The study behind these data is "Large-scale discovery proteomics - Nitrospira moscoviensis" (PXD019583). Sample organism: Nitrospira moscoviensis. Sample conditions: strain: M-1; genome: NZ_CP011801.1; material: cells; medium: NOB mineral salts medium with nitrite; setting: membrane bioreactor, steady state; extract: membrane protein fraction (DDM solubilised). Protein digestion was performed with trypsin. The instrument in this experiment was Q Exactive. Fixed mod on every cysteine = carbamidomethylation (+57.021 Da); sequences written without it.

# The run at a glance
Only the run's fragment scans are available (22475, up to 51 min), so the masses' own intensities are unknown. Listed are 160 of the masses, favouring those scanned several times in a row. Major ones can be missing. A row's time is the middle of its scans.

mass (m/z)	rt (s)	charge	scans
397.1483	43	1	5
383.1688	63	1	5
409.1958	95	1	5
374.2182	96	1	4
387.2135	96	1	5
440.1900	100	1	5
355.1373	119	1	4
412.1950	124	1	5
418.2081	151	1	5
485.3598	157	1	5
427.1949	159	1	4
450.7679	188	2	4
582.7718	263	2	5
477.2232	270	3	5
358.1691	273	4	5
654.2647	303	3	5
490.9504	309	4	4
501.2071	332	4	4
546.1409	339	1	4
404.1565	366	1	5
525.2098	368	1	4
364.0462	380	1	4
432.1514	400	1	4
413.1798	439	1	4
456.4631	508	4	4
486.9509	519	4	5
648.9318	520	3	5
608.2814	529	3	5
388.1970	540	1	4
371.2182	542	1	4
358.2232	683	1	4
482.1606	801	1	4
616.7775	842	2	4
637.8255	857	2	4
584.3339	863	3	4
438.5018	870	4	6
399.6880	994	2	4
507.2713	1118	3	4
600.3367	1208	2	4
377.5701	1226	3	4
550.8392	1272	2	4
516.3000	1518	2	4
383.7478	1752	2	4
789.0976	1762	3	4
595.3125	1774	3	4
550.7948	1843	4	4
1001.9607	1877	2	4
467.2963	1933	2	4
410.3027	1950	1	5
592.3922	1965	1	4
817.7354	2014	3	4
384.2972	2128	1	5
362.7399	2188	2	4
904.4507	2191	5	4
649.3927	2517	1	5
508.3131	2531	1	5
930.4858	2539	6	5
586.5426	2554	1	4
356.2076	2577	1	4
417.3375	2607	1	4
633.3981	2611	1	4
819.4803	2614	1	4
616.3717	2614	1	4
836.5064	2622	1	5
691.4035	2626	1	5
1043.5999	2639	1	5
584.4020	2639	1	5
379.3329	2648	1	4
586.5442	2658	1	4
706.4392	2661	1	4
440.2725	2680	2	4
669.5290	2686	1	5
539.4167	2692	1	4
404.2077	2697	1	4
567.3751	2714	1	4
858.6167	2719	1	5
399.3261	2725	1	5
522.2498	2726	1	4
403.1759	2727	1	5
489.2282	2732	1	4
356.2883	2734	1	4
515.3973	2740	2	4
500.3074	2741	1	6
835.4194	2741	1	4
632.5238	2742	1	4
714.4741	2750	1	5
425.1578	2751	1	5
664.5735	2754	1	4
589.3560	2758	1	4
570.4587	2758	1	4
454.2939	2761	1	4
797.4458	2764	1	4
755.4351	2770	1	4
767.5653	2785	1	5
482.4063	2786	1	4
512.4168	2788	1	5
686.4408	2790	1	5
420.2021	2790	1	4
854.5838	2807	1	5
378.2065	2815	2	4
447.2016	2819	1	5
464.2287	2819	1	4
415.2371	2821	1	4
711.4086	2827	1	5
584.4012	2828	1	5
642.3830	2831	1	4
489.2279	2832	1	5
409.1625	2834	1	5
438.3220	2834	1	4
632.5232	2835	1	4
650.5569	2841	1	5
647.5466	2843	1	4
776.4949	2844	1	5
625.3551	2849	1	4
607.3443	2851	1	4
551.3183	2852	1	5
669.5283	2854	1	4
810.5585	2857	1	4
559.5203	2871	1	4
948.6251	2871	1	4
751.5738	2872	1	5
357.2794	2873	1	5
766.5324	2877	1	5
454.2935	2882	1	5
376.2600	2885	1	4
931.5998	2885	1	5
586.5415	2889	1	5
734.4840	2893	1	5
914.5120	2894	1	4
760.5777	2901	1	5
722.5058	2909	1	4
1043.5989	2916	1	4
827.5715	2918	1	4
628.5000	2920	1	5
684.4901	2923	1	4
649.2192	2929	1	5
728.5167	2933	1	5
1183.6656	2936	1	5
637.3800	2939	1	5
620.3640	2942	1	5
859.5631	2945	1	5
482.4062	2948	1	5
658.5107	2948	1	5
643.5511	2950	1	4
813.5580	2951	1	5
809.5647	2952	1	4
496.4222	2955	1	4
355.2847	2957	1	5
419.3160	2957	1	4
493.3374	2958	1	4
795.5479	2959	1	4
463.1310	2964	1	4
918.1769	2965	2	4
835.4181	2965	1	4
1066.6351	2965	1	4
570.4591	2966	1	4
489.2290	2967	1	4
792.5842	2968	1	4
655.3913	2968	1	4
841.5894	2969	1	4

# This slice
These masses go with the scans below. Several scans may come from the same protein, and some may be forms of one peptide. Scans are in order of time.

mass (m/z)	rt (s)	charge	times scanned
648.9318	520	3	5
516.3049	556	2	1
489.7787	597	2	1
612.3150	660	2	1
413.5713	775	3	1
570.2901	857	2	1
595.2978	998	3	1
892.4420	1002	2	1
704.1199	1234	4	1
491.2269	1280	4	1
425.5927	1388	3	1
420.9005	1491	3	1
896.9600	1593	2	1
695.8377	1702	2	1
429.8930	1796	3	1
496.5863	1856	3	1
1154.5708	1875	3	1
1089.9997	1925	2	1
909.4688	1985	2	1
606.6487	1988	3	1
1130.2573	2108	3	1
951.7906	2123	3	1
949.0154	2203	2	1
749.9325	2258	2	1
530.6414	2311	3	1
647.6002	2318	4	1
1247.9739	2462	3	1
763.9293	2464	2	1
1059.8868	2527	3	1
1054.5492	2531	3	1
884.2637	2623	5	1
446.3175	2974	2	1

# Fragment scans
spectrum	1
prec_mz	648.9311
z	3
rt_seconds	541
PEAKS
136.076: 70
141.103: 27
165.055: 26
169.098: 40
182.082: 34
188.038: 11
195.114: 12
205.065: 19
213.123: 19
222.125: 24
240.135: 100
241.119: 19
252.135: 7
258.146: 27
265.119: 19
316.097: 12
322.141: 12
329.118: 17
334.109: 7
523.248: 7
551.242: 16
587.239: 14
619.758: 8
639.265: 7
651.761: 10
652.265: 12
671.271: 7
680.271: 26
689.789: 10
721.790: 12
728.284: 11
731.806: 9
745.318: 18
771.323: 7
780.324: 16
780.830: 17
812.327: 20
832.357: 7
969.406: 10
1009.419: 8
Potential peptides: no peptide assigned

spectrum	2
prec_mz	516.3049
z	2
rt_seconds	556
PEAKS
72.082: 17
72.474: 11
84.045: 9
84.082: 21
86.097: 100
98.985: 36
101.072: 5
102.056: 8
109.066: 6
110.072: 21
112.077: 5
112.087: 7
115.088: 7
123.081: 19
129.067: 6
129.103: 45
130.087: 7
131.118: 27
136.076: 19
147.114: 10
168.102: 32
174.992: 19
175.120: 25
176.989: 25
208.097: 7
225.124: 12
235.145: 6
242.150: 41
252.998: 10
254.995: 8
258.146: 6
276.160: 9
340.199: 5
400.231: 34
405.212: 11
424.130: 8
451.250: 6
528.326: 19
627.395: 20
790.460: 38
Potential peptides: {"IQYVKPAGR": 0.99}
Interpreted peaks: 72.082 Imm-V, 84.045 Imm-Q-NH3, 84.082 Imm-K-NH3, 86.097 Imm-L/I, 101.072 Imm-Q, 112.087 Imm-R-NH3, 129.067 AG internal, 136.076 Imm-Y, 175.120 y(1)+, 225.124 b(2)-NH3+, 242.150 b(2)+, 400.231 y(4)+, 405.212 b(3)+, 451.250 y(8)-NH3++, 528.326 y(5)+, 627.395 y(6)+, 790.460 y(7)+

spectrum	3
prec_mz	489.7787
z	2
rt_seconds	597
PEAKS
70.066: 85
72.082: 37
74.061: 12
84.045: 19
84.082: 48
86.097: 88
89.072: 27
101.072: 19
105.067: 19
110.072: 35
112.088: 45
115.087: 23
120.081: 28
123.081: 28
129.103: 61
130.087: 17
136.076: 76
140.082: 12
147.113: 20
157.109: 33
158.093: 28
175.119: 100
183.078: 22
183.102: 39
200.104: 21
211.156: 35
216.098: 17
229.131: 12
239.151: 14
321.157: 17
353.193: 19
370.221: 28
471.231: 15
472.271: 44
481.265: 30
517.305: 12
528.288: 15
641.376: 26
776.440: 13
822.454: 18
Potential peptides: {"RNAVSLYR": 0.98}
Interpreted peaks: 72.082 Imm-V, 86.097 Imm-L/I, 112.088 Imm-R-NH3, 136.076 Imm-Y, 157.109 y(1)-H2O+, 158.093 y(1)-NH3+, 175.119 y(1)+, 321.157 y(2)-NH3+, 481.265 prec-NH3++, 528.288 b(5)+, 641.376 b(6)+, 822.454 y(7)+

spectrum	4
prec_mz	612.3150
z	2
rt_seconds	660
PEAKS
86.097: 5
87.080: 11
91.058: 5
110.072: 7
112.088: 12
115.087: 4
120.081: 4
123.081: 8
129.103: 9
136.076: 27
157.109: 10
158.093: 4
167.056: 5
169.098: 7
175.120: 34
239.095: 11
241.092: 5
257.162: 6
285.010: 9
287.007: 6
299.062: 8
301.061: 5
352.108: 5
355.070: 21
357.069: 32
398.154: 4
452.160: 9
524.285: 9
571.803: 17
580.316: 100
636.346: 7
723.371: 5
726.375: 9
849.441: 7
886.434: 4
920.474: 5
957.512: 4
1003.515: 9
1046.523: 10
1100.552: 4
Potential peptides: {"RM(+15.99)APVESYVR": 0.90}
Interpreted peaks: 112.088 Imm-R-NH3, 136.076 Imm-Y, 157.109 y(1)-H2O+, 158.093 y(1)-NH3+, 175.120 y(1)+, 257.162 y(2)-NH3+, 524.285 y(4)+, 580.316 prec-CH4SO++, 636.346 b(6)-CH4SO+, 849.441 y(7)+, 920.474 y(8)+, 1003.515 y(9)-CH4SO+

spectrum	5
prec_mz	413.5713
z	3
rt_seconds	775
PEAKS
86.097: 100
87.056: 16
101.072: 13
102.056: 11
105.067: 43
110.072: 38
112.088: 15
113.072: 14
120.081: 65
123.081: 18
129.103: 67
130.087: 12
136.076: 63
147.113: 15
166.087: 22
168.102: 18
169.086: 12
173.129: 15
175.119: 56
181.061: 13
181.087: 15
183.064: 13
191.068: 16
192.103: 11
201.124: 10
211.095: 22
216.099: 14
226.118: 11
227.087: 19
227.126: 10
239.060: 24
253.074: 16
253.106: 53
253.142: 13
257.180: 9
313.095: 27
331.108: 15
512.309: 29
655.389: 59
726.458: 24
Potential peptides: no reliable match

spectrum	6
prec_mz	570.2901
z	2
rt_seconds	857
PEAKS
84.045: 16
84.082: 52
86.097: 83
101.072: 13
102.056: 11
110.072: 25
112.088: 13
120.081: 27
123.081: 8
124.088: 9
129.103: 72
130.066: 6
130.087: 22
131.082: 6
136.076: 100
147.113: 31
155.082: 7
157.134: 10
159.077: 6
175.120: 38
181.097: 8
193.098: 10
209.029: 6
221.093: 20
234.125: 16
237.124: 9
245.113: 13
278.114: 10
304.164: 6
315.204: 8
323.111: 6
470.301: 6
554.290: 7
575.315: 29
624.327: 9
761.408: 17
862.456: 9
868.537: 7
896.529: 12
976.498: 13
Potential peptides: {"YGGTSVGTIER": 0.99}
Interpreted peaks: 84.045 Imm-E-H2O, 86.097 Imm-L/I, 102.056 Imm-E, 112.088 Imm-R-NH3, 131.082 GT-CO internal, 136.076 Imm-Y, 159.077 GT internal, 175.120 y(1)+, 193.098 a(2)+, 221.093 b(2)+, 278.114 b(3)+, 304.164 y(2)+, 575.315 y(5)+, 761.408 y(7)+, 862.456 y(8)+, 976.498 y(10)+

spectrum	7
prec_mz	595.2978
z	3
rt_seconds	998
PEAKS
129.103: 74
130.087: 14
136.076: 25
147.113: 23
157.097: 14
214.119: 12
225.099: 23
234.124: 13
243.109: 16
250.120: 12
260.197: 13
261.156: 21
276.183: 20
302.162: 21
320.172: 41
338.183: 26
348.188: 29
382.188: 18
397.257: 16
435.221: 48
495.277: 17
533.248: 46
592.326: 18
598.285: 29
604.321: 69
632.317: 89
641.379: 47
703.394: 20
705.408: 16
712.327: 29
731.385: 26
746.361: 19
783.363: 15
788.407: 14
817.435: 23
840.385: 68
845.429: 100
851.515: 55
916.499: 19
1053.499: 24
Potential peptides: {"FRDNVVGGVGANYSSNK": 0.99}
Interpreted peaks: 129.103 y(1)-H2O+, 130.087 y(1)-NH3+, 136.076 Imm-Y, 147.113 y(1)+, 157.097 VG internal, 214.119 NV internal, 243.109 GAN internal, 261.156 y(2)+, 276.183 a(2)+, 348.188 y(3)+, 435.221 y(4)+, 533.248 b(4)+, 598.285 y(5)+, 604.321 a(5)+, 632.317 b(5)+, 703.394 a(6)+, 712.327 y(6)+, 731.385 b(6)+, 783.363 y(7)+, 788.407 b(7)+, 817.435 a(8)+, 840.385 y(8)+, 845.429 b(8)+, 1053.499 y(11)+
Further peaks fit a co-eluting peptide: ISHPLPFHLK, charge 2, m/z 594.85; its peaks: 260.197 y(2)+, 338.183 b(3)+, 397.257 y(3)+, 641.379 y(5)+, 851.515 y(7)+

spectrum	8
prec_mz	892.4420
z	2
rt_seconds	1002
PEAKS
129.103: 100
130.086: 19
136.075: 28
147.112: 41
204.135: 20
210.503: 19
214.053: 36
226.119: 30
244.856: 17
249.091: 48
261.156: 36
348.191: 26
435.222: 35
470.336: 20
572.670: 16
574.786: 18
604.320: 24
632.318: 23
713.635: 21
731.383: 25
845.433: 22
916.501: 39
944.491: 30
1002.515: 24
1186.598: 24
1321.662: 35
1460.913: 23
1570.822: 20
Same neutral mass as scan 7, at another charge and at about the same time. The peaks in common include that scan's b(5)+, b(6)+, b(8)+, y(1)+, y(2)+, y(3)+ and y(4)+.
Potential peptides: {"FRDNVVGGVGANYSSNK": 0.99}
Interpreted peaks: 129.103 y(1)-H2O+, 130.086 y(1)-NH3+, 136.075 Imm-Y, 147.112 y(1)+, 261.156 y(2)+, 348.191 y(3)+, 435.222 y(4)+, 604.320 a(5)+, 632.318 b(5)+, 731.383 b(6)+, 845.433 b(8)+, 916.501 a(9)+, 944.491 b(9)+, 1186.598 b(12)+

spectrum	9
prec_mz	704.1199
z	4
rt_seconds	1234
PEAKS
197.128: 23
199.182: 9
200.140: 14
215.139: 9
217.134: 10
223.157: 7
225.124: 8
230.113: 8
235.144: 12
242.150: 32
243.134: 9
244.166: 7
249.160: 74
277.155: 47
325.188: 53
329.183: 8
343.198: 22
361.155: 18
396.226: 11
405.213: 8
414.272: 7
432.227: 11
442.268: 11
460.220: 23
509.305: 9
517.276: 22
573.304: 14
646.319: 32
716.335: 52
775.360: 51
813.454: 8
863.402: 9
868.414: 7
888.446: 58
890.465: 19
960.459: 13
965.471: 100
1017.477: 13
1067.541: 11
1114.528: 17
Potential peptides: {"IQYVKPAGRDVLKDDPGPFPSNNER isolated at M+1": 0.90}
Interpreted peaks: 225.124 b(2)-NH3+, 242.150 b(2)+, 405.213 b(3)+, 716.335 y(6)+, 863.402 y(7)+, 960.459 y(8)+, 1017.477 y(9)+, 1114.528 y(10)+

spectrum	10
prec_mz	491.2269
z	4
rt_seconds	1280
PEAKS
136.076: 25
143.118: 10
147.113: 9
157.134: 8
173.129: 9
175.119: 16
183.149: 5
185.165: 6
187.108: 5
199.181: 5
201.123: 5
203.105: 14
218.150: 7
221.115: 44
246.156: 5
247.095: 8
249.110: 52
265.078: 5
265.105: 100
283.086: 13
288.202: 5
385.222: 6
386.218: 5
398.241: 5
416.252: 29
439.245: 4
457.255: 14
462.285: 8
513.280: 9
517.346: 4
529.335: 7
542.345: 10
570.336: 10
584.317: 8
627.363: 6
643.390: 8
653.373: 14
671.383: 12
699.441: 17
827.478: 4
Potential peptides: no peptide assigned

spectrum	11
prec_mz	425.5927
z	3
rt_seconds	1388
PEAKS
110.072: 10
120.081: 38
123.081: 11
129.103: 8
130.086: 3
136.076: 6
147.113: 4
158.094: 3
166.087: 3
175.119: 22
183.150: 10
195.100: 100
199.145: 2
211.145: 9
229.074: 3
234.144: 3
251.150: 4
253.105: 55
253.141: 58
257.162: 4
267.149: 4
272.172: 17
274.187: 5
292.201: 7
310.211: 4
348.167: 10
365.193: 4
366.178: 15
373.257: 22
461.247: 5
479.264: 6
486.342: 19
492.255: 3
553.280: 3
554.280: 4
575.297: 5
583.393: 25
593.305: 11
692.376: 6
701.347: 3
Potential peptides: {"EVHINVPLVVR": 0.99}
Interpreted peaks: 110.072 Imm-H, 158.094 y(1)-NH3+, 175.119 y(1)+, 257.162 y(2)-NH3+, 274.187 y(2)+, 292.201 y(5)++, 310.211 VPL internal, 348.167 b(3)-H2O+, 365.193 HIN internal, 366.178 b(3)+, 373.257 y(3)+, 461.247 b(4)-H2O+, 479.264 b(4)+, 486.342 y(4)+, 575.297 b(5)-H2O+, 583.393 y(5)+, 593.305 b(5)+, 692.376 b(6)+

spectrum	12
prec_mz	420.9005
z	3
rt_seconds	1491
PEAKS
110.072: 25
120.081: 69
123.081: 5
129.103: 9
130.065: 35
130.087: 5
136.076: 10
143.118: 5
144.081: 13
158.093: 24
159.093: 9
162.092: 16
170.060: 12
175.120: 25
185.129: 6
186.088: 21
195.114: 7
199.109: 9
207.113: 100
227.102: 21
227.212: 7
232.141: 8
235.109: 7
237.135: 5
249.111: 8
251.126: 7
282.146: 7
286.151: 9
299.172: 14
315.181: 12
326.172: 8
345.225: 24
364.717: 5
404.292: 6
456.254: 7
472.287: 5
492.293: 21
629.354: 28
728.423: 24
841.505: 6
Potential peptides: {"SFNAIVHFVAR": 0.99}
Interpreted peaks: 110.072 Imm-H, 120.081 Imm-F, 158.093 y(1)-NH3+, 175.120 y(1)+, 185.129 AI internal, 186.088 NA internal, 207.113 a(2)+, 235.109 b(2)+, 237.135 VH internal, 299.172 NAI internal, 315.181 y(5)++, 345.225 y(3)+, 364.717 y(6)++, 492.293 y(4)+, 629.354 y(5)+, 728.423 y(6)+, 841.505 y(7)+

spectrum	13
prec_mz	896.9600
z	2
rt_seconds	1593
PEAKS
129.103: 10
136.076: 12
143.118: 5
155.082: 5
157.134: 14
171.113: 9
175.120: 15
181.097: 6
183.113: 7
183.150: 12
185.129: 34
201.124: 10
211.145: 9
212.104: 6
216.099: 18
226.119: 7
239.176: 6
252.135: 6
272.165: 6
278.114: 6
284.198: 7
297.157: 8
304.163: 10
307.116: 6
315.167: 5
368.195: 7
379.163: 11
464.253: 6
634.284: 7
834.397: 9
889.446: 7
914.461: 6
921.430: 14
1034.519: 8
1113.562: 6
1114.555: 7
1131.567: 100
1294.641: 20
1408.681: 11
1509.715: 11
Potential peptides: {"IAVTNYPLSSLSNEER": 0.99}
Interpreted peaks: 136.076 Imm-Y, 143.118 AV-CO internal, 157.134 a(2)+, 171.113 AV internal, 175.120 y(1)+, 183.113 VT-H2O internal, 183.150 PL-CO internal, 185.129 b(2)+, 201.124 VT internal, 211.145 PL internal, 216.099 TN internal, 278.114 NY internal, 284.198 b(3)+, 297.157 VTN-H2O internal, 304.163 y(2)+, 315.167 VTN internal, 379.163 TNY internal, 634.284 y(5)+, 834.397 y(7)+, 921.430 y(8)+, 1034.519 y(9)+, 1113.562 y(10)-H2O+, 1114.555 y(10)-NH3+, 1131.567 y(10)+, 1294.641 y(11)+, 1408.681 y(12)+, 1509.715 y(13)+

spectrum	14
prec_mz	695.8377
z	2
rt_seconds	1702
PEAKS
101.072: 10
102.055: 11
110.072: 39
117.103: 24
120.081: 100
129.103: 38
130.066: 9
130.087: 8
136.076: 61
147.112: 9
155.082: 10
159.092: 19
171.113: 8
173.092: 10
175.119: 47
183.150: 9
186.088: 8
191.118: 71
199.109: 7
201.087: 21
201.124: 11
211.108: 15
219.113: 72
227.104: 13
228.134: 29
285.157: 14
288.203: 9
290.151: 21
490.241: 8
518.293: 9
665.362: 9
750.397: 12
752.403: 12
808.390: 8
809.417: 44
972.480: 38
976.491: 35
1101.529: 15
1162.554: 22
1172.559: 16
Potential peptides: no peptide assigned
Part of the spectrum fits: VQGEPEFLWER, charge 2, m/z 695.35; its peaks: 175.119 y(1)+, 228.134 b(2)+, 285.157 b(3)+, 490.241 y(3)+, 750.397 y(5)+, 976.491 y(7)+, 1162.554 y(9)+

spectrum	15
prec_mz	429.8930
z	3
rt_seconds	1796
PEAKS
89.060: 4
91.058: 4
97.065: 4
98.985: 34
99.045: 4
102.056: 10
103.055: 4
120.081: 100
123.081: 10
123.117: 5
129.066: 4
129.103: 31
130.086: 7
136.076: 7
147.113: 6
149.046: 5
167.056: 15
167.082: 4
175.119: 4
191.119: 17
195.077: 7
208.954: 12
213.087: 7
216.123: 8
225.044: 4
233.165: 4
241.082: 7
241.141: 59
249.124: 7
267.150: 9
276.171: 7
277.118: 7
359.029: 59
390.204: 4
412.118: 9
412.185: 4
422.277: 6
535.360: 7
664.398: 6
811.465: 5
Potential peptides: {"EEAFFELFKK": 0.99}
Interpreted peaks: 102.056 a(1)+, 120.081 Imm-F, 129.103 y(1)-H2O+, 130.086 y(1)-NH3+, 147.113 y(1)+, 241.082 b(2)-H2O+, 390.204 FEL internal, 422.277 y(3)+, 535.360 y(4)+, 664.398 y(5)+, 811.465 y(6)+

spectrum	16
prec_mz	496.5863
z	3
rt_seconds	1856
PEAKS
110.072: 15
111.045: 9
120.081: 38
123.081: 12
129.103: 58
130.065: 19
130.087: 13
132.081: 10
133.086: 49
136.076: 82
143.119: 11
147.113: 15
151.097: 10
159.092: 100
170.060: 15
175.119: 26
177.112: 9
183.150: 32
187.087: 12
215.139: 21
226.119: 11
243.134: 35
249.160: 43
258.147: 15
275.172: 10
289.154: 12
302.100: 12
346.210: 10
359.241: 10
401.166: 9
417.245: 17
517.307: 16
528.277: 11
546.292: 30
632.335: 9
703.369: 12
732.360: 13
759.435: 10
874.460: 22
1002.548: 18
Potential peptides: {"LEVADDLWEAAQK": 0.99}
Interpreted peaks: 129.103 y(1)-H2O+, 130.087 y(1)-NH3+, 147.113 y(1)+, 159.092 Imm-W, 215.139 a(2)+, 243.134 b(2)+, 258.147 y(2)-NH3+, 275.172 y(2)+, 302.100 ADD internal, 346.210 y(3)+, 401.166 VADD internal, 417.245 y(4)+, 528.277 y(5)-H2O+, 546.292 y(5)+
Further peaks fit a co-eluting peptide: LYPLKDLESALAR, charge 3, m/z 496.95; its peaks: 175.119 y(1)+, 359.241 y(3)+, 517.307 y(5)+, 759.435 y(7)+, 874.460 y(8)+

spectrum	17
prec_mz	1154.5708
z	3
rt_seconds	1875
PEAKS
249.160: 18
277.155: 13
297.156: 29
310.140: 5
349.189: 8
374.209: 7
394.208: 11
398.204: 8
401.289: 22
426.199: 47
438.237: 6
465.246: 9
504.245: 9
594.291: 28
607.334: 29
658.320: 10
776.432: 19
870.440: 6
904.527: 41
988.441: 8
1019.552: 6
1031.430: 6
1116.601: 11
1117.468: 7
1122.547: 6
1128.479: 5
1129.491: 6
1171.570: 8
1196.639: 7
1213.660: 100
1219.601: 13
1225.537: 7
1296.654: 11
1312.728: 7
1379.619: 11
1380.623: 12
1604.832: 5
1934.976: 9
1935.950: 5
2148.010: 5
Potential peptides: {"YLPAPQAEPGPPPPDSQDEYVPPDKPYDLLR": 0.90}
Interpreted peaks: 249.160 a(2)+, 277.155 b(2)+, 297.156 APQ internal, 310.140 PPD internal, 349.189 PGPP internal, 374.209 b(3)+, 394.208 PAPQ internal, 401.289 y(3)+, 426.199 PQAE internal, 438.237 PPDK internal, 465.246 PAPQA internal, 504.245 DKPY internal, 594.291 PAPQAE internal, 607.334 y(10)++, 776.432 y(6)+, 870.440 b(8)+, 904.527 y(7)+, 1019.552 y(8)+, 1116.601 y(9)+, 1122.547 y(19)++, 1196.639 y(10)-NH3+, 1213.660 y(10)+, 1219.601 y(21)++, 1312.728 y(11)+, 1604.832 y(13)+

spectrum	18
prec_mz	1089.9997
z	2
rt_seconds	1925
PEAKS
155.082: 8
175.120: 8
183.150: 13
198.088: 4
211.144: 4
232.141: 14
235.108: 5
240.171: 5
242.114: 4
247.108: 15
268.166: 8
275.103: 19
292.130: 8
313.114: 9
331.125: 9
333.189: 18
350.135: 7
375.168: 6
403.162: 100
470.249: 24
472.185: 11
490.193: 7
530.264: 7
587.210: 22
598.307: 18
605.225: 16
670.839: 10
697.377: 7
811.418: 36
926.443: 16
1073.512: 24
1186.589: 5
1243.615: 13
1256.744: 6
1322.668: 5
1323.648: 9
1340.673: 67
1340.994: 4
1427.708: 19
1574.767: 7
Potential peptides: {"(-17.03)-QYQSDFSPGLFDNVQHTGR": 0.99}
Interpreted peaks: 155.082 PG internal, 175.120 y(1)+, 232.141 y(2)+, 235.108 FS internal, 242.114 SPG internal, 247.108 a(2)+, 268.166 PGL internal, 275.103 b(2)+, 292.130 YQ internal, 313.114 QSD-H2O internal, 331.125 QSD internal, 333.189 y(3)+, 350.135 SDF internal, 375.168 a(3)+, 403.162 b(3)+, 470.249 y(4)+, 472.185 b(4)-H2O+, 490.193 b(4)+, 530.264 PGLFD internal, 587.210 b(5)-H2O+, 598.307 y(5)+, 605.225 b(5)+, 670.839 y(12)++, 697.377 y(6)+, 811.418 y(7)+, 926.443 y(8)+, 1073.512 y(9)+, 1186.589 y(10)+, 1243.615 y(11)+, 1322.668 y(12)-H2O+, 1323.648 y(12)-NH3+, 1340.673 y(12)+, 1427.708 y(13)+, 1574.767 y(14)+

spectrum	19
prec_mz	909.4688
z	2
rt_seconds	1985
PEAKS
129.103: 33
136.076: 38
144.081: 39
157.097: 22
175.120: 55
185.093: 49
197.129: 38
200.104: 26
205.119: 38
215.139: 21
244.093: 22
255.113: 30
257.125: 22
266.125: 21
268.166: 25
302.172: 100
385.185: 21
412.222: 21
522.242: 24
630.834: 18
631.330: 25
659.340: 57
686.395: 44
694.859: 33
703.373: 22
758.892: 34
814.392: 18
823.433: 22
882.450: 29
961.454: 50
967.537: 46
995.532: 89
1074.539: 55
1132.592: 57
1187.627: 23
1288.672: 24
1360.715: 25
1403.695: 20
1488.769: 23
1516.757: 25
Potential peptides: {"LTAQDTILFQYAYNR isolated at M+1": 0.99}
Interpreted peaks: 136.076 Imm-Y, 175.120 y(1)+, 197.129 b(2)-H2O+, 215.139 b(2)+, 268.166 b(3)-H2O+, 814.392 y(6)+, 961.454 y(7)+, 1074.539 y(8)+, 1187.627 y(9)+, 1288.672 y(10)+, 1403.695 y(11)+

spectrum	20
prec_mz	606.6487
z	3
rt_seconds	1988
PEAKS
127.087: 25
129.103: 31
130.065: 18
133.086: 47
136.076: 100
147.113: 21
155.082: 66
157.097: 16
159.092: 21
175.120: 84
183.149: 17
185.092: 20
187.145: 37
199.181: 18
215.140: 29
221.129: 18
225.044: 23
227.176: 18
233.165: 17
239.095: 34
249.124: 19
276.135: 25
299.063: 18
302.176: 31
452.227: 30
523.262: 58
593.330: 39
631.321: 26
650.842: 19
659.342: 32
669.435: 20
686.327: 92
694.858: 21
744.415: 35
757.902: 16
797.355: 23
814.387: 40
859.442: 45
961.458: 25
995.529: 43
Potential peptides: {"LTAQDTILFQYAYNR isolated at M+1": 0.99}
Interpreted peaks: 136.076 Imm-Y, 175.120 y(1)+, 187.145 a(2)+, 215.140 b(2)+, 452.227 y(3)+, 523.262 y(4)+, 686.327 y(5)+, 797.355 y(6)-NH3+, 814.387 y(6)+, 961.458 y(7)+

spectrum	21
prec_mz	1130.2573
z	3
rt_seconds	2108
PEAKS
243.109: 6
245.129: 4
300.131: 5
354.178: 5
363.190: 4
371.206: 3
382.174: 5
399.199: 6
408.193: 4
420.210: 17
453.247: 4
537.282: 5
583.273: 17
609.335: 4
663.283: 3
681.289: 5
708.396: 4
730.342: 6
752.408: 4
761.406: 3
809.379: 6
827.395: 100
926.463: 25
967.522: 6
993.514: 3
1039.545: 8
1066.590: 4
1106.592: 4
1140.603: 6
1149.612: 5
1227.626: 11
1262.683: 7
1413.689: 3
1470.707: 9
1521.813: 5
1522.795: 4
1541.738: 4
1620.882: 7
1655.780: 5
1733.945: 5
Potential peptides: {"GVGGQGVVTGSHILSTAVINAGGESTIVPFYGSEK": 0.99}
Interpreted peaks: 243.109 GGQ internal, 245.129 PF internal, 300.131 GGQG internal, 363.190 y(3)+, 371.206 a(5)+, 382.174 b(5)-NH3+, 399.199 b(5)+, 408.193 PFY internal, 420.210 y(4)+, 537.282 b(7)-H2O+, 583.273 y(5)+, 681.289 PFYGSE internal, 730.342 y(6)+, 752.408 b(17)-H2O++, 761.406 b(17)++, 809.379 y(7)-H2O+, 827.395 y(7)+, 926.463 y(8)+, 1039.545 y(9)+, 1140.603 y(10)+, 1149.612 b(13)+, 1227.626 y(11)+, 1262.683 b(14)+, 1413.689 y(13)+, 1470.707 y(14)+, 1521.813 b(17)+, 1541.738 y(15)+, 1620.882 b(18)+, 1655.780 y(16)+, 1733.945 b(19)+

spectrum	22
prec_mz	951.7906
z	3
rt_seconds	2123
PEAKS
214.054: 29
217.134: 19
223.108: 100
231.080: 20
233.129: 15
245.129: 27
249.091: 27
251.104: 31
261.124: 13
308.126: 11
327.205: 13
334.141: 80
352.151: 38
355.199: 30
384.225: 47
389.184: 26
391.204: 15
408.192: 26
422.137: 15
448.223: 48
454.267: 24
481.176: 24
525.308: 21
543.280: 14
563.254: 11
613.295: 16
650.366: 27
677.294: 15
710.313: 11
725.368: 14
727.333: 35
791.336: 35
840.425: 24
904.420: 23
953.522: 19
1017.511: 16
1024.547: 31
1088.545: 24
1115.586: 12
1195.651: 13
Potential peptides: {"SYTM(+15.99)PFYFGLKEDGIALINNDGPM(+15.99)K": 0.90}
Interpreted peaks: 217.134 PF-CO internal, 223.108 a(2)+, 231.080 TM(+15.99)-H2O internal, 245.129 PF internal, 249.091 TM(+15.99) internal, 251.104 b(2)+, 327.205 y(3)-CH4SO+, 334.141 b(3)-H2O+, 352.151 b(3)+, 384.225 y(4)-CH4SO+, 391.204 y(3)+, 408.192 PFY internal, 448.223 y(4)+, 481.176 b(4)-H2O+, 563.254 y(5)+, 613.295 y(6)-CH4SO+, 677.294 y(6)+, 725.368 PFYFGL internal, 791.336 y(7)+, 840.425 y(8)-CH4SO+, 904.420 y(8)+, 1017.511 y(9)+, 1024.547 y(10)-CH4SO+, 1088.545 y(10)+

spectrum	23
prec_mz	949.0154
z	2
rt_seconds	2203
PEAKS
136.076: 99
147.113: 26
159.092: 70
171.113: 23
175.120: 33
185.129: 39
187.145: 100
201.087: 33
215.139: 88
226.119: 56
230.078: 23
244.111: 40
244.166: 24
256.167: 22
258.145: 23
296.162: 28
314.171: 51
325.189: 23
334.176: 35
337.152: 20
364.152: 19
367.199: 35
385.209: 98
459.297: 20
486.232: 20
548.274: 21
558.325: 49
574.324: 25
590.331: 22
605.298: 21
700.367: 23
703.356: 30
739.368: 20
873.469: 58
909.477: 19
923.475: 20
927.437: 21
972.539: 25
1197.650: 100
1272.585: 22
Potential peptides: {"TLLGWEPQVGLEDALQK": 0.90}
Interpreted peaks: 147.113 y(1)+, 159.092 Imm-W, 171.113 LG internal, 185.129 AL internal, 187.145 a(2)+, 215.139 b(2)+, 226.119 PQ internal, 258.145 y(2)-NH3+, 325.189 PQV internal, 459.297 y(4)+, 574.324 y(5)+, 700.367 b(6)+, 703.356 y(6)+, 873.469 y(8)+, 972.539 y(9)+, 1197.650 y(11)+

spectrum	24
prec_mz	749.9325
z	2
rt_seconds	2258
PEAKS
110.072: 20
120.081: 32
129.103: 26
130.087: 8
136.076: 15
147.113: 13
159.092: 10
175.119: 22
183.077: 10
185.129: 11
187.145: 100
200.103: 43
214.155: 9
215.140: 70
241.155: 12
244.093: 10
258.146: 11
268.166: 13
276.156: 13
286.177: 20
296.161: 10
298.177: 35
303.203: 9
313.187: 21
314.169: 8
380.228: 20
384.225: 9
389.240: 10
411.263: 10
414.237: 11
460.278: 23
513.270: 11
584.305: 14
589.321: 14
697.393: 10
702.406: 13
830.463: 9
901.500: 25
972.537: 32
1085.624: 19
Potential peptides: {"TLAQLAAQLEAIEK": 0.99}
Interpreted peaks: 129.103 y(1)-H2O+, 130.087 y(1)-NH3+, 147.113 y(1)+, 185.129 LA internal, 187.145 a(2)+, 200.103 AQ internal, 215.140 b(2)+, 258.146 y(2)-H2O+, 268.166 b(3)-H2O+, 276.156 y(2)+, 286.177 b(3)+, 296.161 LEA-H2O internal, 313.187 LAQ internal, 314.169 LEA internal, 384.225 AQLA internal, 389.240 y(3)+, 414.237 b(4)+, 460.278 y(4)+, 589.321 y(5)+, 702.406 y(6)+, 830.463 y(7)+, 901.500 y(8)+, 972.537 y(9)+, 1085.624 y(10)+

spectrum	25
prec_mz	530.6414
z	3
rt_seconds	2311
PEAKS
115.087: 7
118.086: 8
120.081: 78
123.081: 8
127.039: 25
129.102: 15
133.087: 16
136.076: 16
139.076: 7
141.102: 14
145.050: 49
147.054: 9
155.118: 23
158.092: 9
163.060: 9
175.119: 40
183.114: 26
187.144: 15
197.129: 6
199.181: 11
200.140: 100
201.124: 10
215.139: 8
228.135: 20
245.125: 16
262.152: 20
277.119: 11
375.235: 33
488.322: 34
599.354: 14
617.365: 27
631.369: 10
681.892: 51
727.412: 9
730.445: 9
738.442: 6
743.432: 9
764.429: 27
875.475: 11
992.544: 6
Potential peptides: {"NLTLREVFEILSR": 0.99}
Interpreted peaks: 120.081 Imm-F, 158.092 y(1)-NH3+, 175.119 y(1)+, 183.114 LS-H2O internal, 187.144 LT-CO internal, 197.129 LT-H2O internal, 200.140 a(2)+, 201.124 LS internal, 215.139 LT internal, 228.135 b(2)+, 245.125 y(2)-NH3+, 262.152 y(2)+, 277.119 FE internal, 375.235 y(3)+, 488.322 y(4)+, 599.354 y(5)-H2O+, 617.365 y(5)+, 631.369 y(10)++, 681.892 y(11)++, 727.412 b(6)+, 738.442 y(12)++, 764.429 y(6)+, 992.544 y(8)+

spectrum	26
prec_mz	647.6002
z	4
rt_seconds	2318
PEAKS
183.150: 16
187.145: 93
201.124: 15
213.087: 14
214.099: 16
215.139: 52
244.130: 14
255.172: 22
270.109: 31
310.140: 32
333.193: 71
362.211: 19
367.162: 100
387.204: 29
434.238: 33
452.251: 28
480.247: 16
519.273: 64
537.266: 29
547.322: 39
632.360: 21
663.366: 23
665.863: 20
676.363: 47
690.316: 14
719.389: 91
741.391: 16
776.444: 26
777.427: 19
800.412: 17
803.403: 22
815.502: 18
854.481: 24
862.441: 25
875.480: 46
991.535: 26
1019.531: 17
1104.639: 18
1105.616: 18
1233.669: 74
Potential peptides: {"TLFLEHLHLEPPDGLGVSLWWK": 0.99}
Interpreted peaks: 187.145 a(2)+, 201.124 SL internal, 213.087 PD internal, 215.139 b(2)+, 244.130 GVS internal, 270.109 PDG internal, 310.140 PPD internal, 333.193 y(2)+, 362.211 b(3)+, 367.162 PPDG internal, 387.204 SLW internal, 480.247 PPDGL internal, 519.273 y(3)+, 537.266 PPDGLG internal, 632.360 y(4)+, 665.863 b(11)++, 719.389 y(5)+, 741.391 b(6)+, 800.412 b(14)++, 854.481 b(7)+, 875.480 y(7)+, 991.535 b(8)+, 1104.639 b(9)+, 1233.669 b(10)+

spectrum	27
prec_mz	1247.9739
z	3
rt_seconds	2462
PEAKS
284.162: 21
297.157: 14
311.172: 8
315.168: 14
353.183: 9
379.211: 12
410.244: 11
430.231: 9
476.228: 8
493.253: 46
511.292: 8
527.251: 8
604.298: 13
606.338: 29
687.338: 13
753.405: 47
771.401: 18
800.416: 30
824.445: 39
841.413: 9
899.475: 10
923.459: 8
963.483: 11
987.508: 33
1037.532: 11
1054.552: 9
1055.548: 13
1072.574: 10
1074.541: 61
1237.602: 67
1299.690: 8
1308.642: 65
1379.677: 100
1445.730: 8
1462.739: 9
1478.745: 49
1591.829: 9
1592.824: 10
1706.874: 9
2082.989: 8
Potential peptides: {"VNTLTNQSTIGGLYPVSSTTNLVAAYSYAFINFGR isolated at M+2": 0.55, "VNTLTNQSTIGGLYPVSSTTN(+0.98)LVAAYSYAFINFGR isolated at M+1": 0.40}
Either deamidation, or the instrument picked a heavier isotope.
Interpreted peaks for the leading candidate: 284.162 PVS internal, 297.157 b(3)-H2O+, 315.168 b(3)+, 379.211 y(3)+, 410.244 b(4)-H2O+, 430.231 NTLT internal, 476.228 y(4)-NH3+, 493.253 y(4)+, 511.292 b(5)-H2O+, 606.338 y(5)+, 753.405 y(6)+, 771.401 b(7)+, 824.445 y(7)+, 841.413 b(8)-NH3+, 987.508 y(8)+, 1054.552 b(10)-H2O+, 1055.548 b(10)-NH3+, 1072.574 b(10)+, 1074.541 y(9)+, 1237.602 y(10)+, 1299.690 b(13)+, 1308.642 y(11)+, 1379.677 y(12)+, 1445.730 b(14)-NH3+, 1478.745 y(13)+, 1591.829 y(14)+, 1592.824 y(14)+ isotope

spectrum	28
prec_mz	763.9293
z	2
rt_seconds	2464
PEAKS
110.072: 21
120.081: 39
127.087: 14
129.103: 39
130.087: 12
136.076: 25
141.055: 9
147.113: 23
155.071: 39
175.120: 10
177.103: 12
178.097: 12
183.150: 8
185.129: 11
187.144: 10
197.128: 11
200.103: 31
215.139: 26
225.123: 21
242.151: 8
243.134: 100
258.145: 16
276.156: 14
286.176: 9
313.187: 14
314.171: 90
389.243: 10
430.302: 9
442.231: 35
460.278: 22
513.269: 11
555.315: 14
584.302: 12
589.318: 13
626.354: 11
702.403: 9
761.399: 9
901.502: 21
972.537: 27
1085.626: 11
Compared with scan 24, this peptide measures about 27.99 Da heavier. Shared peaks include scan 24's y(2)+, y(3)+, y(4)+, y(5)+, y(6)+, y(8)+, y(9)+ and y(10)+. Moved by the same mass: scan 24's b(2)+ to 243.134, b(3)+ to 314.171, b(4)+ to 442.231.
Potential peptides: {"(+27.99)-TLAQLAAQLEAIEK": 0.90}
Interpreted peaks: 129.103 y(1)-H2O+, 130.087 y(1)-NH3+, 147.113 y(1)+, 185.129 LA internal, 200.103 AQ internal, 215.139 a(2)+, 225.123 b(2)-H2O+, 242.151 QL internal, 243.134 b(2)+, 258.145 y(2)-H2O+, 276.156 y(2)+, 286.176 a(3)+, 313.187 LAQ internal, 314.171 b(3)+, 389.243 y(3)+, 442.231 b(4)+, 460.278 y(4)+, 555.315 b(5)+, 589.318 y(5)+, 626.354 b(6)+, 702.403 y(6)+, 901.502 y(8)+, 972.537 y(9)+, 1085.626 y(10)+

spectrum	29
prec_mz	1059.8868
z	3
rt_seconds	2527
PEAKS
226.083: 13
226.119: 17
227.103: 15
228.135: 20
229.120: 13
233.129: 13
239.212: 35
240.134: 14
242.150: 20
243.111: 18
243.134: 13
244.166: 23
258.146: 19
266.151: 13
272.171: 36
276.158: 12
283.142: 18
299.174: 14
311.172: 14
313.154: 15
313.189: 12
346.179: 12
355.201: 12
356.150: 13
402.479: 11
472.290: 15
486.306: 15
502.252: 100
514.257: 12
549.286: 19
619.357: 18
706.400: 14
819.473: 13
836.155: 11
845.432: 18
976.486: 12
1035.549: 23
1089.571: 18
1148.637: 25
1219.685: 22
Potential peptides: {"VAQANINVDMIIQNM(+15.99)SQAALTDLSFTVPR isolated at M+1": 0.45, "VAQANINVDM(+15.99)IIQNMSQAALTDLSFTVPR isolated at M+1": 0.35}
The peaks do not settle the modification site.
Interpreted peaks for the leading candidate: 228.135 y(4)-NH3++, 272.171 y(2)+, 299.174 b(3)+, 472.290 y(4)+, 619.357 y(5)+, 706.400 y(6)+, 819.473 y(7)+, 1035.549 y(9)+, 1148.637 y(10)+, 1219.685 y(11)+

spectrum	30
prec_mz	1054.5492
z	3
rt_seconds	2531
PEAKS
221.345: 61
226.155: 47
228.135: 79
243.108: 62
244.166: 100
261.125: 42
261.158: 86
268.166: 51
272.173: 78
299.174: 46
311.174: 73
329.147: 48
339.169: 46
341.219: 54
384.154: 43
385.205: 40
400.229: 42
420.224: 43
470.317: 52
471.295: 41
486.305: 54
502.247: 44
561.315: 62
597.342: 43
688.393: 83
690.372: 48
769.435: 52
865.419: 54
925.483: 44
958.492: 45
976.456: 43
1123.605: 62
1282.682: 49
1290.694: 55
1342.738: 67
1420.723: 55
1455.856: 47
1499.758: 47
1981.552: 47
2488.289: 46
Potential peptides: {"VAQANINVDMIIQNMSQAALTDLSFTVPR isolated at M+1": 0.45}
Interpreted peaks: 228.135 y(4)-NH3++, 272.173 y(2)+, 299.174 b(3)+, 597.342 b(6)+, 688.393 y(6)-H2O+, 925.483 b(9)+, 1282.682 b(12)+, 1290.694 y(12)+

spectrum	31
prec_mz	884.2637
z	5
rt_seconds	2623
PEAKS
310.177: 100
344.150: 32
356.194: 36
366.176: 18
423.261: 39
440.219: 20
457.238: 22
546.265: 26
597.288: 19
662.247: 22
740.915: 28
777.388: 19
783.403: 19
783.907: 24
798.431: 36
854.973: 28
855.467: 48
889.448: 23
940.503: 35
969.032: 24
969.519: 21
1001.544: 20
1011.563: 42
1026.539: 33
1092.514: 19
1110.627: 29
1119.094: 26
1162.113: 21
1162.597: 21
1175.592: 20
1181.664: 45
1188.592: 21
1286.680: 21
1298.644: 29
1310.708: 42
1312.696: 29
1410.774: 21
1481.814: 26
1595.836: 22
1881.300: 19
Potential peptides: {"LNQTFITPIDREDIHDLASALDDILDAVEAVADRFVIYK isolated at M+2": 0.90}
Interpreted peaks: 310.177 y(2)+, 356.194 b(3)+, 366.176 DIH internal, 423.261 y(3)+, 440.219 b(4)-NH3+, 457.238 b(4)+, 740.915 y(13)++, 798.431 y(14)++, 854.973 y(15)++, 855.467 y(15)++ isotope, 969.032 y(17)++, 1011.563 y(8)+, 1026.539 y(18)++, 1110.627 y(9)+, 1162.113 y(21)++, 1181.664 y(10)+, 1298.644 b(35)+++, 1310.708 y(11)+, 1595.836 y(14)+

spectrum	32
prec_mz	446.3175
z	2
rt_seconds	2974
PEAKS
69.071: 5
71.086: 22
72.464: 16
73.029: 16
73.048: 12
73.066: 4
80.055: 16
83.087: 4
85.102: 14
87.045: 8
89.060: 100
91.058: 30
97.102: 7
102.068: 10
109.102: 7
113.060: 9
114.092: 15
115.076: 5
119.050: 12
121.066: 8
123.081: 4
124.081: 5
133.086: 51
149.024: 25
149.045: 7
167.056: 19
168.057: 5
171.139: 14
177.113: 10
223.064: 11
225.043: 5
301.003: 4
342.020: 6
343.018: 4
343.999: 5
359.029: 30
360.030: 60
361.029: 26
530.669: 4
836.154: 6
Potential peptides: none found

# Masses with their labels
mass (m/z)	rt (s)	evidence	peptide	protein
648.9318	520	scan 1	unassigned	-
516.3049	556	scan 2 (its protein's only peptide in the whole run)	IQYVKPAGR	Uncharacterized protein (A0A0K2GBI1) (rests on one peptide)
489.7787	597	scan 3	RNAVSLYR	gyrA
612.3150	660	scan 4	RM(+15.99)APVESYVR	forC
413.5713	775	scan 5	unassigned	-
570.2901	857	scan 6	YGGTSVGTIER	lysC
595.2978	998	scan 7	FRDNVVGGVGANYSSNK	Porin (A0A0K2GFS7)
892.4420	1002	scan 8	FRDNVVGGVGANYSSNK	Porin (A0A0K2GFS7)
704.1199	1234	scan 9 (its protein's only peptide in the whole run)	IQYVKPAGRDVLKDDPGPFPSNNER isolated at M+1	Uncharacterized protein (A0A0K2GBI1) (rests on one peptide)
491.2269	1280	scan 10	unassigned	-
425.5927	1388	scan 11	EVHINVPLVVR	sucC
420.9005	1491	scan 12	SFNAIVHFVAR	Uncharacterized protein (A0A0K2GDA5)
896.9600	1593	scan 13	IAVTNYPLSSLSNEER	Uncharacterized protein (A0A0K2GDA5)
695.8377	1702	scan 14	unassigned	-
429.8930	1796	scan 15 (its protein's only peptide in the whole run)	EEAFFELFKK	Phosphate transport regulator (A0A0K2G864) (rests on one peptide)
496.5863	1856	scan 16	LEVADDLWEAAQK	sucC
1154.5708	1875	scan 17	YLPAPQAEPGPPPPDSQDEYVPPDKPYDLLR	Putative Transposon Tn7 transposition protein TnsB (A0A0K2GJK8)
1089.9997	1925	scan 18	(-17.03)-QYQSDFSPGLFDNVQHTGR	Porin (A0A0K2GFS7)
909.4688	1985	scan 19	LTAQDTILFQYAYNR isolated at M+1	Porin (A0A0K2GFS7)
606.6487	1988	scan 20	LTAQDTILFQYAYNR isolated at M+1	Porin (A0A0K2GFS7)
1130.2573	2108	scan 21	GVGGQGVVTGSHILSTAVINAGGESTIVPFYGSEK	forC
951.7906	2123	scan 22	SYTM(+15.99)PFYFGLKEDGIALINNDGPM(+15.99)K	forC
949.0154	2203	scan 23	TLLGWEPQVGLEDALQK	Uxs
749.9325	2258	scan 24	TLAQLAAQLEAIEK	Uncharacterized protein (A0A0K2G984)
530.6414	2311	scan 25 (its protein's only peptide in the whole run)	NLTLREVFEILSR	dfrA (rests on one peptide)
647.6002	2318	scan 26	TLFLEHLHLEPPDGLGVSLWWK	Uncharacterized protein (A0A0K2G984)
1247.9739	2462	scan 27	VNTLTNQSTIGGLYPVSSTTNLVAAYSYAFINFGR isolated at M+2 (uncertain)	Porin (A0A0K2GFS7)
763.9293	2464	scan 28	(+27.99)-TLAQLAAQLEAIEK	Uncharacterized protein (A0A0K2G984)
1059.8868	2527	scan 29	VAQANINVDMIIQNM(+15.99)SQAALTDLSFTVPR isolated at M+1 (only a guess)	lysC, if the peptide is right
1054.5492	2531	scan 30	VAQANINVDMIIQNMSQAALTDLSFTVPR isolated at M+1 (only a guess)	lysC, if the peptide is right
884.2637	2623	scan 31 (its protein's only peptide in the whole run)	LNQTFITPIDREDIHDLASALDDILDAVEAVADRFVIYK isolated at M+2	Phosphate transport regulator (A0A0K2G864) (rests on one peptide)
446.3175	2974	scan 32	unassigned	-

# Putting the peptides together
- Scans 2 and 9: 2 peptides of Uncharacterized protein (NITMOv2_1890, A0A0K2GBI1). These scans cover residues 97-121 of its 203 residues.
- Scans 4, 21 and 22: 3 peptides of 2-oxoglutarate:ferredoxin oxidoreductase, gamma subunit (forC, A0A0K2G856). These scans cover residues 11-55 and 86-110 of its 239 residues.
- Scans 7, 8, 18, 19, 20 and 27: 4 peptides of Porin (NITMOv2_3414, A0A0K2GFS7). These scans cover residues 233-286, 293-307 and 407-423 of its 491 residues.
- Scans 11 and 16: 2 peptides of Succinate--CoA ligase [ADP-forming] subunit beta (sucC, A0A0K2G945). These scans cover residues 341-351 and 371-383 of its 392 residues.
- Scans 12 and 13: 2 peptides of Uncharacterized protein (NITMOv2_2517, A0A0K2GDA5). These scans cover residues 265-280 and 318-328 of its 426 residues.
- Scans 15 and 31: 2 peptides of Phosphate transport regulator (NITMOv2_0712, A0A0K2G864). These scans cover residues 8-17 and 64-102 of its 205 residues.
- Scans 24, 26 and 28: 2 peptides of Uncharacterized protein (NITMOv2_0736, A0A0K2G984). These scans cover residues 102-123 and 284-297 of its 323 residues.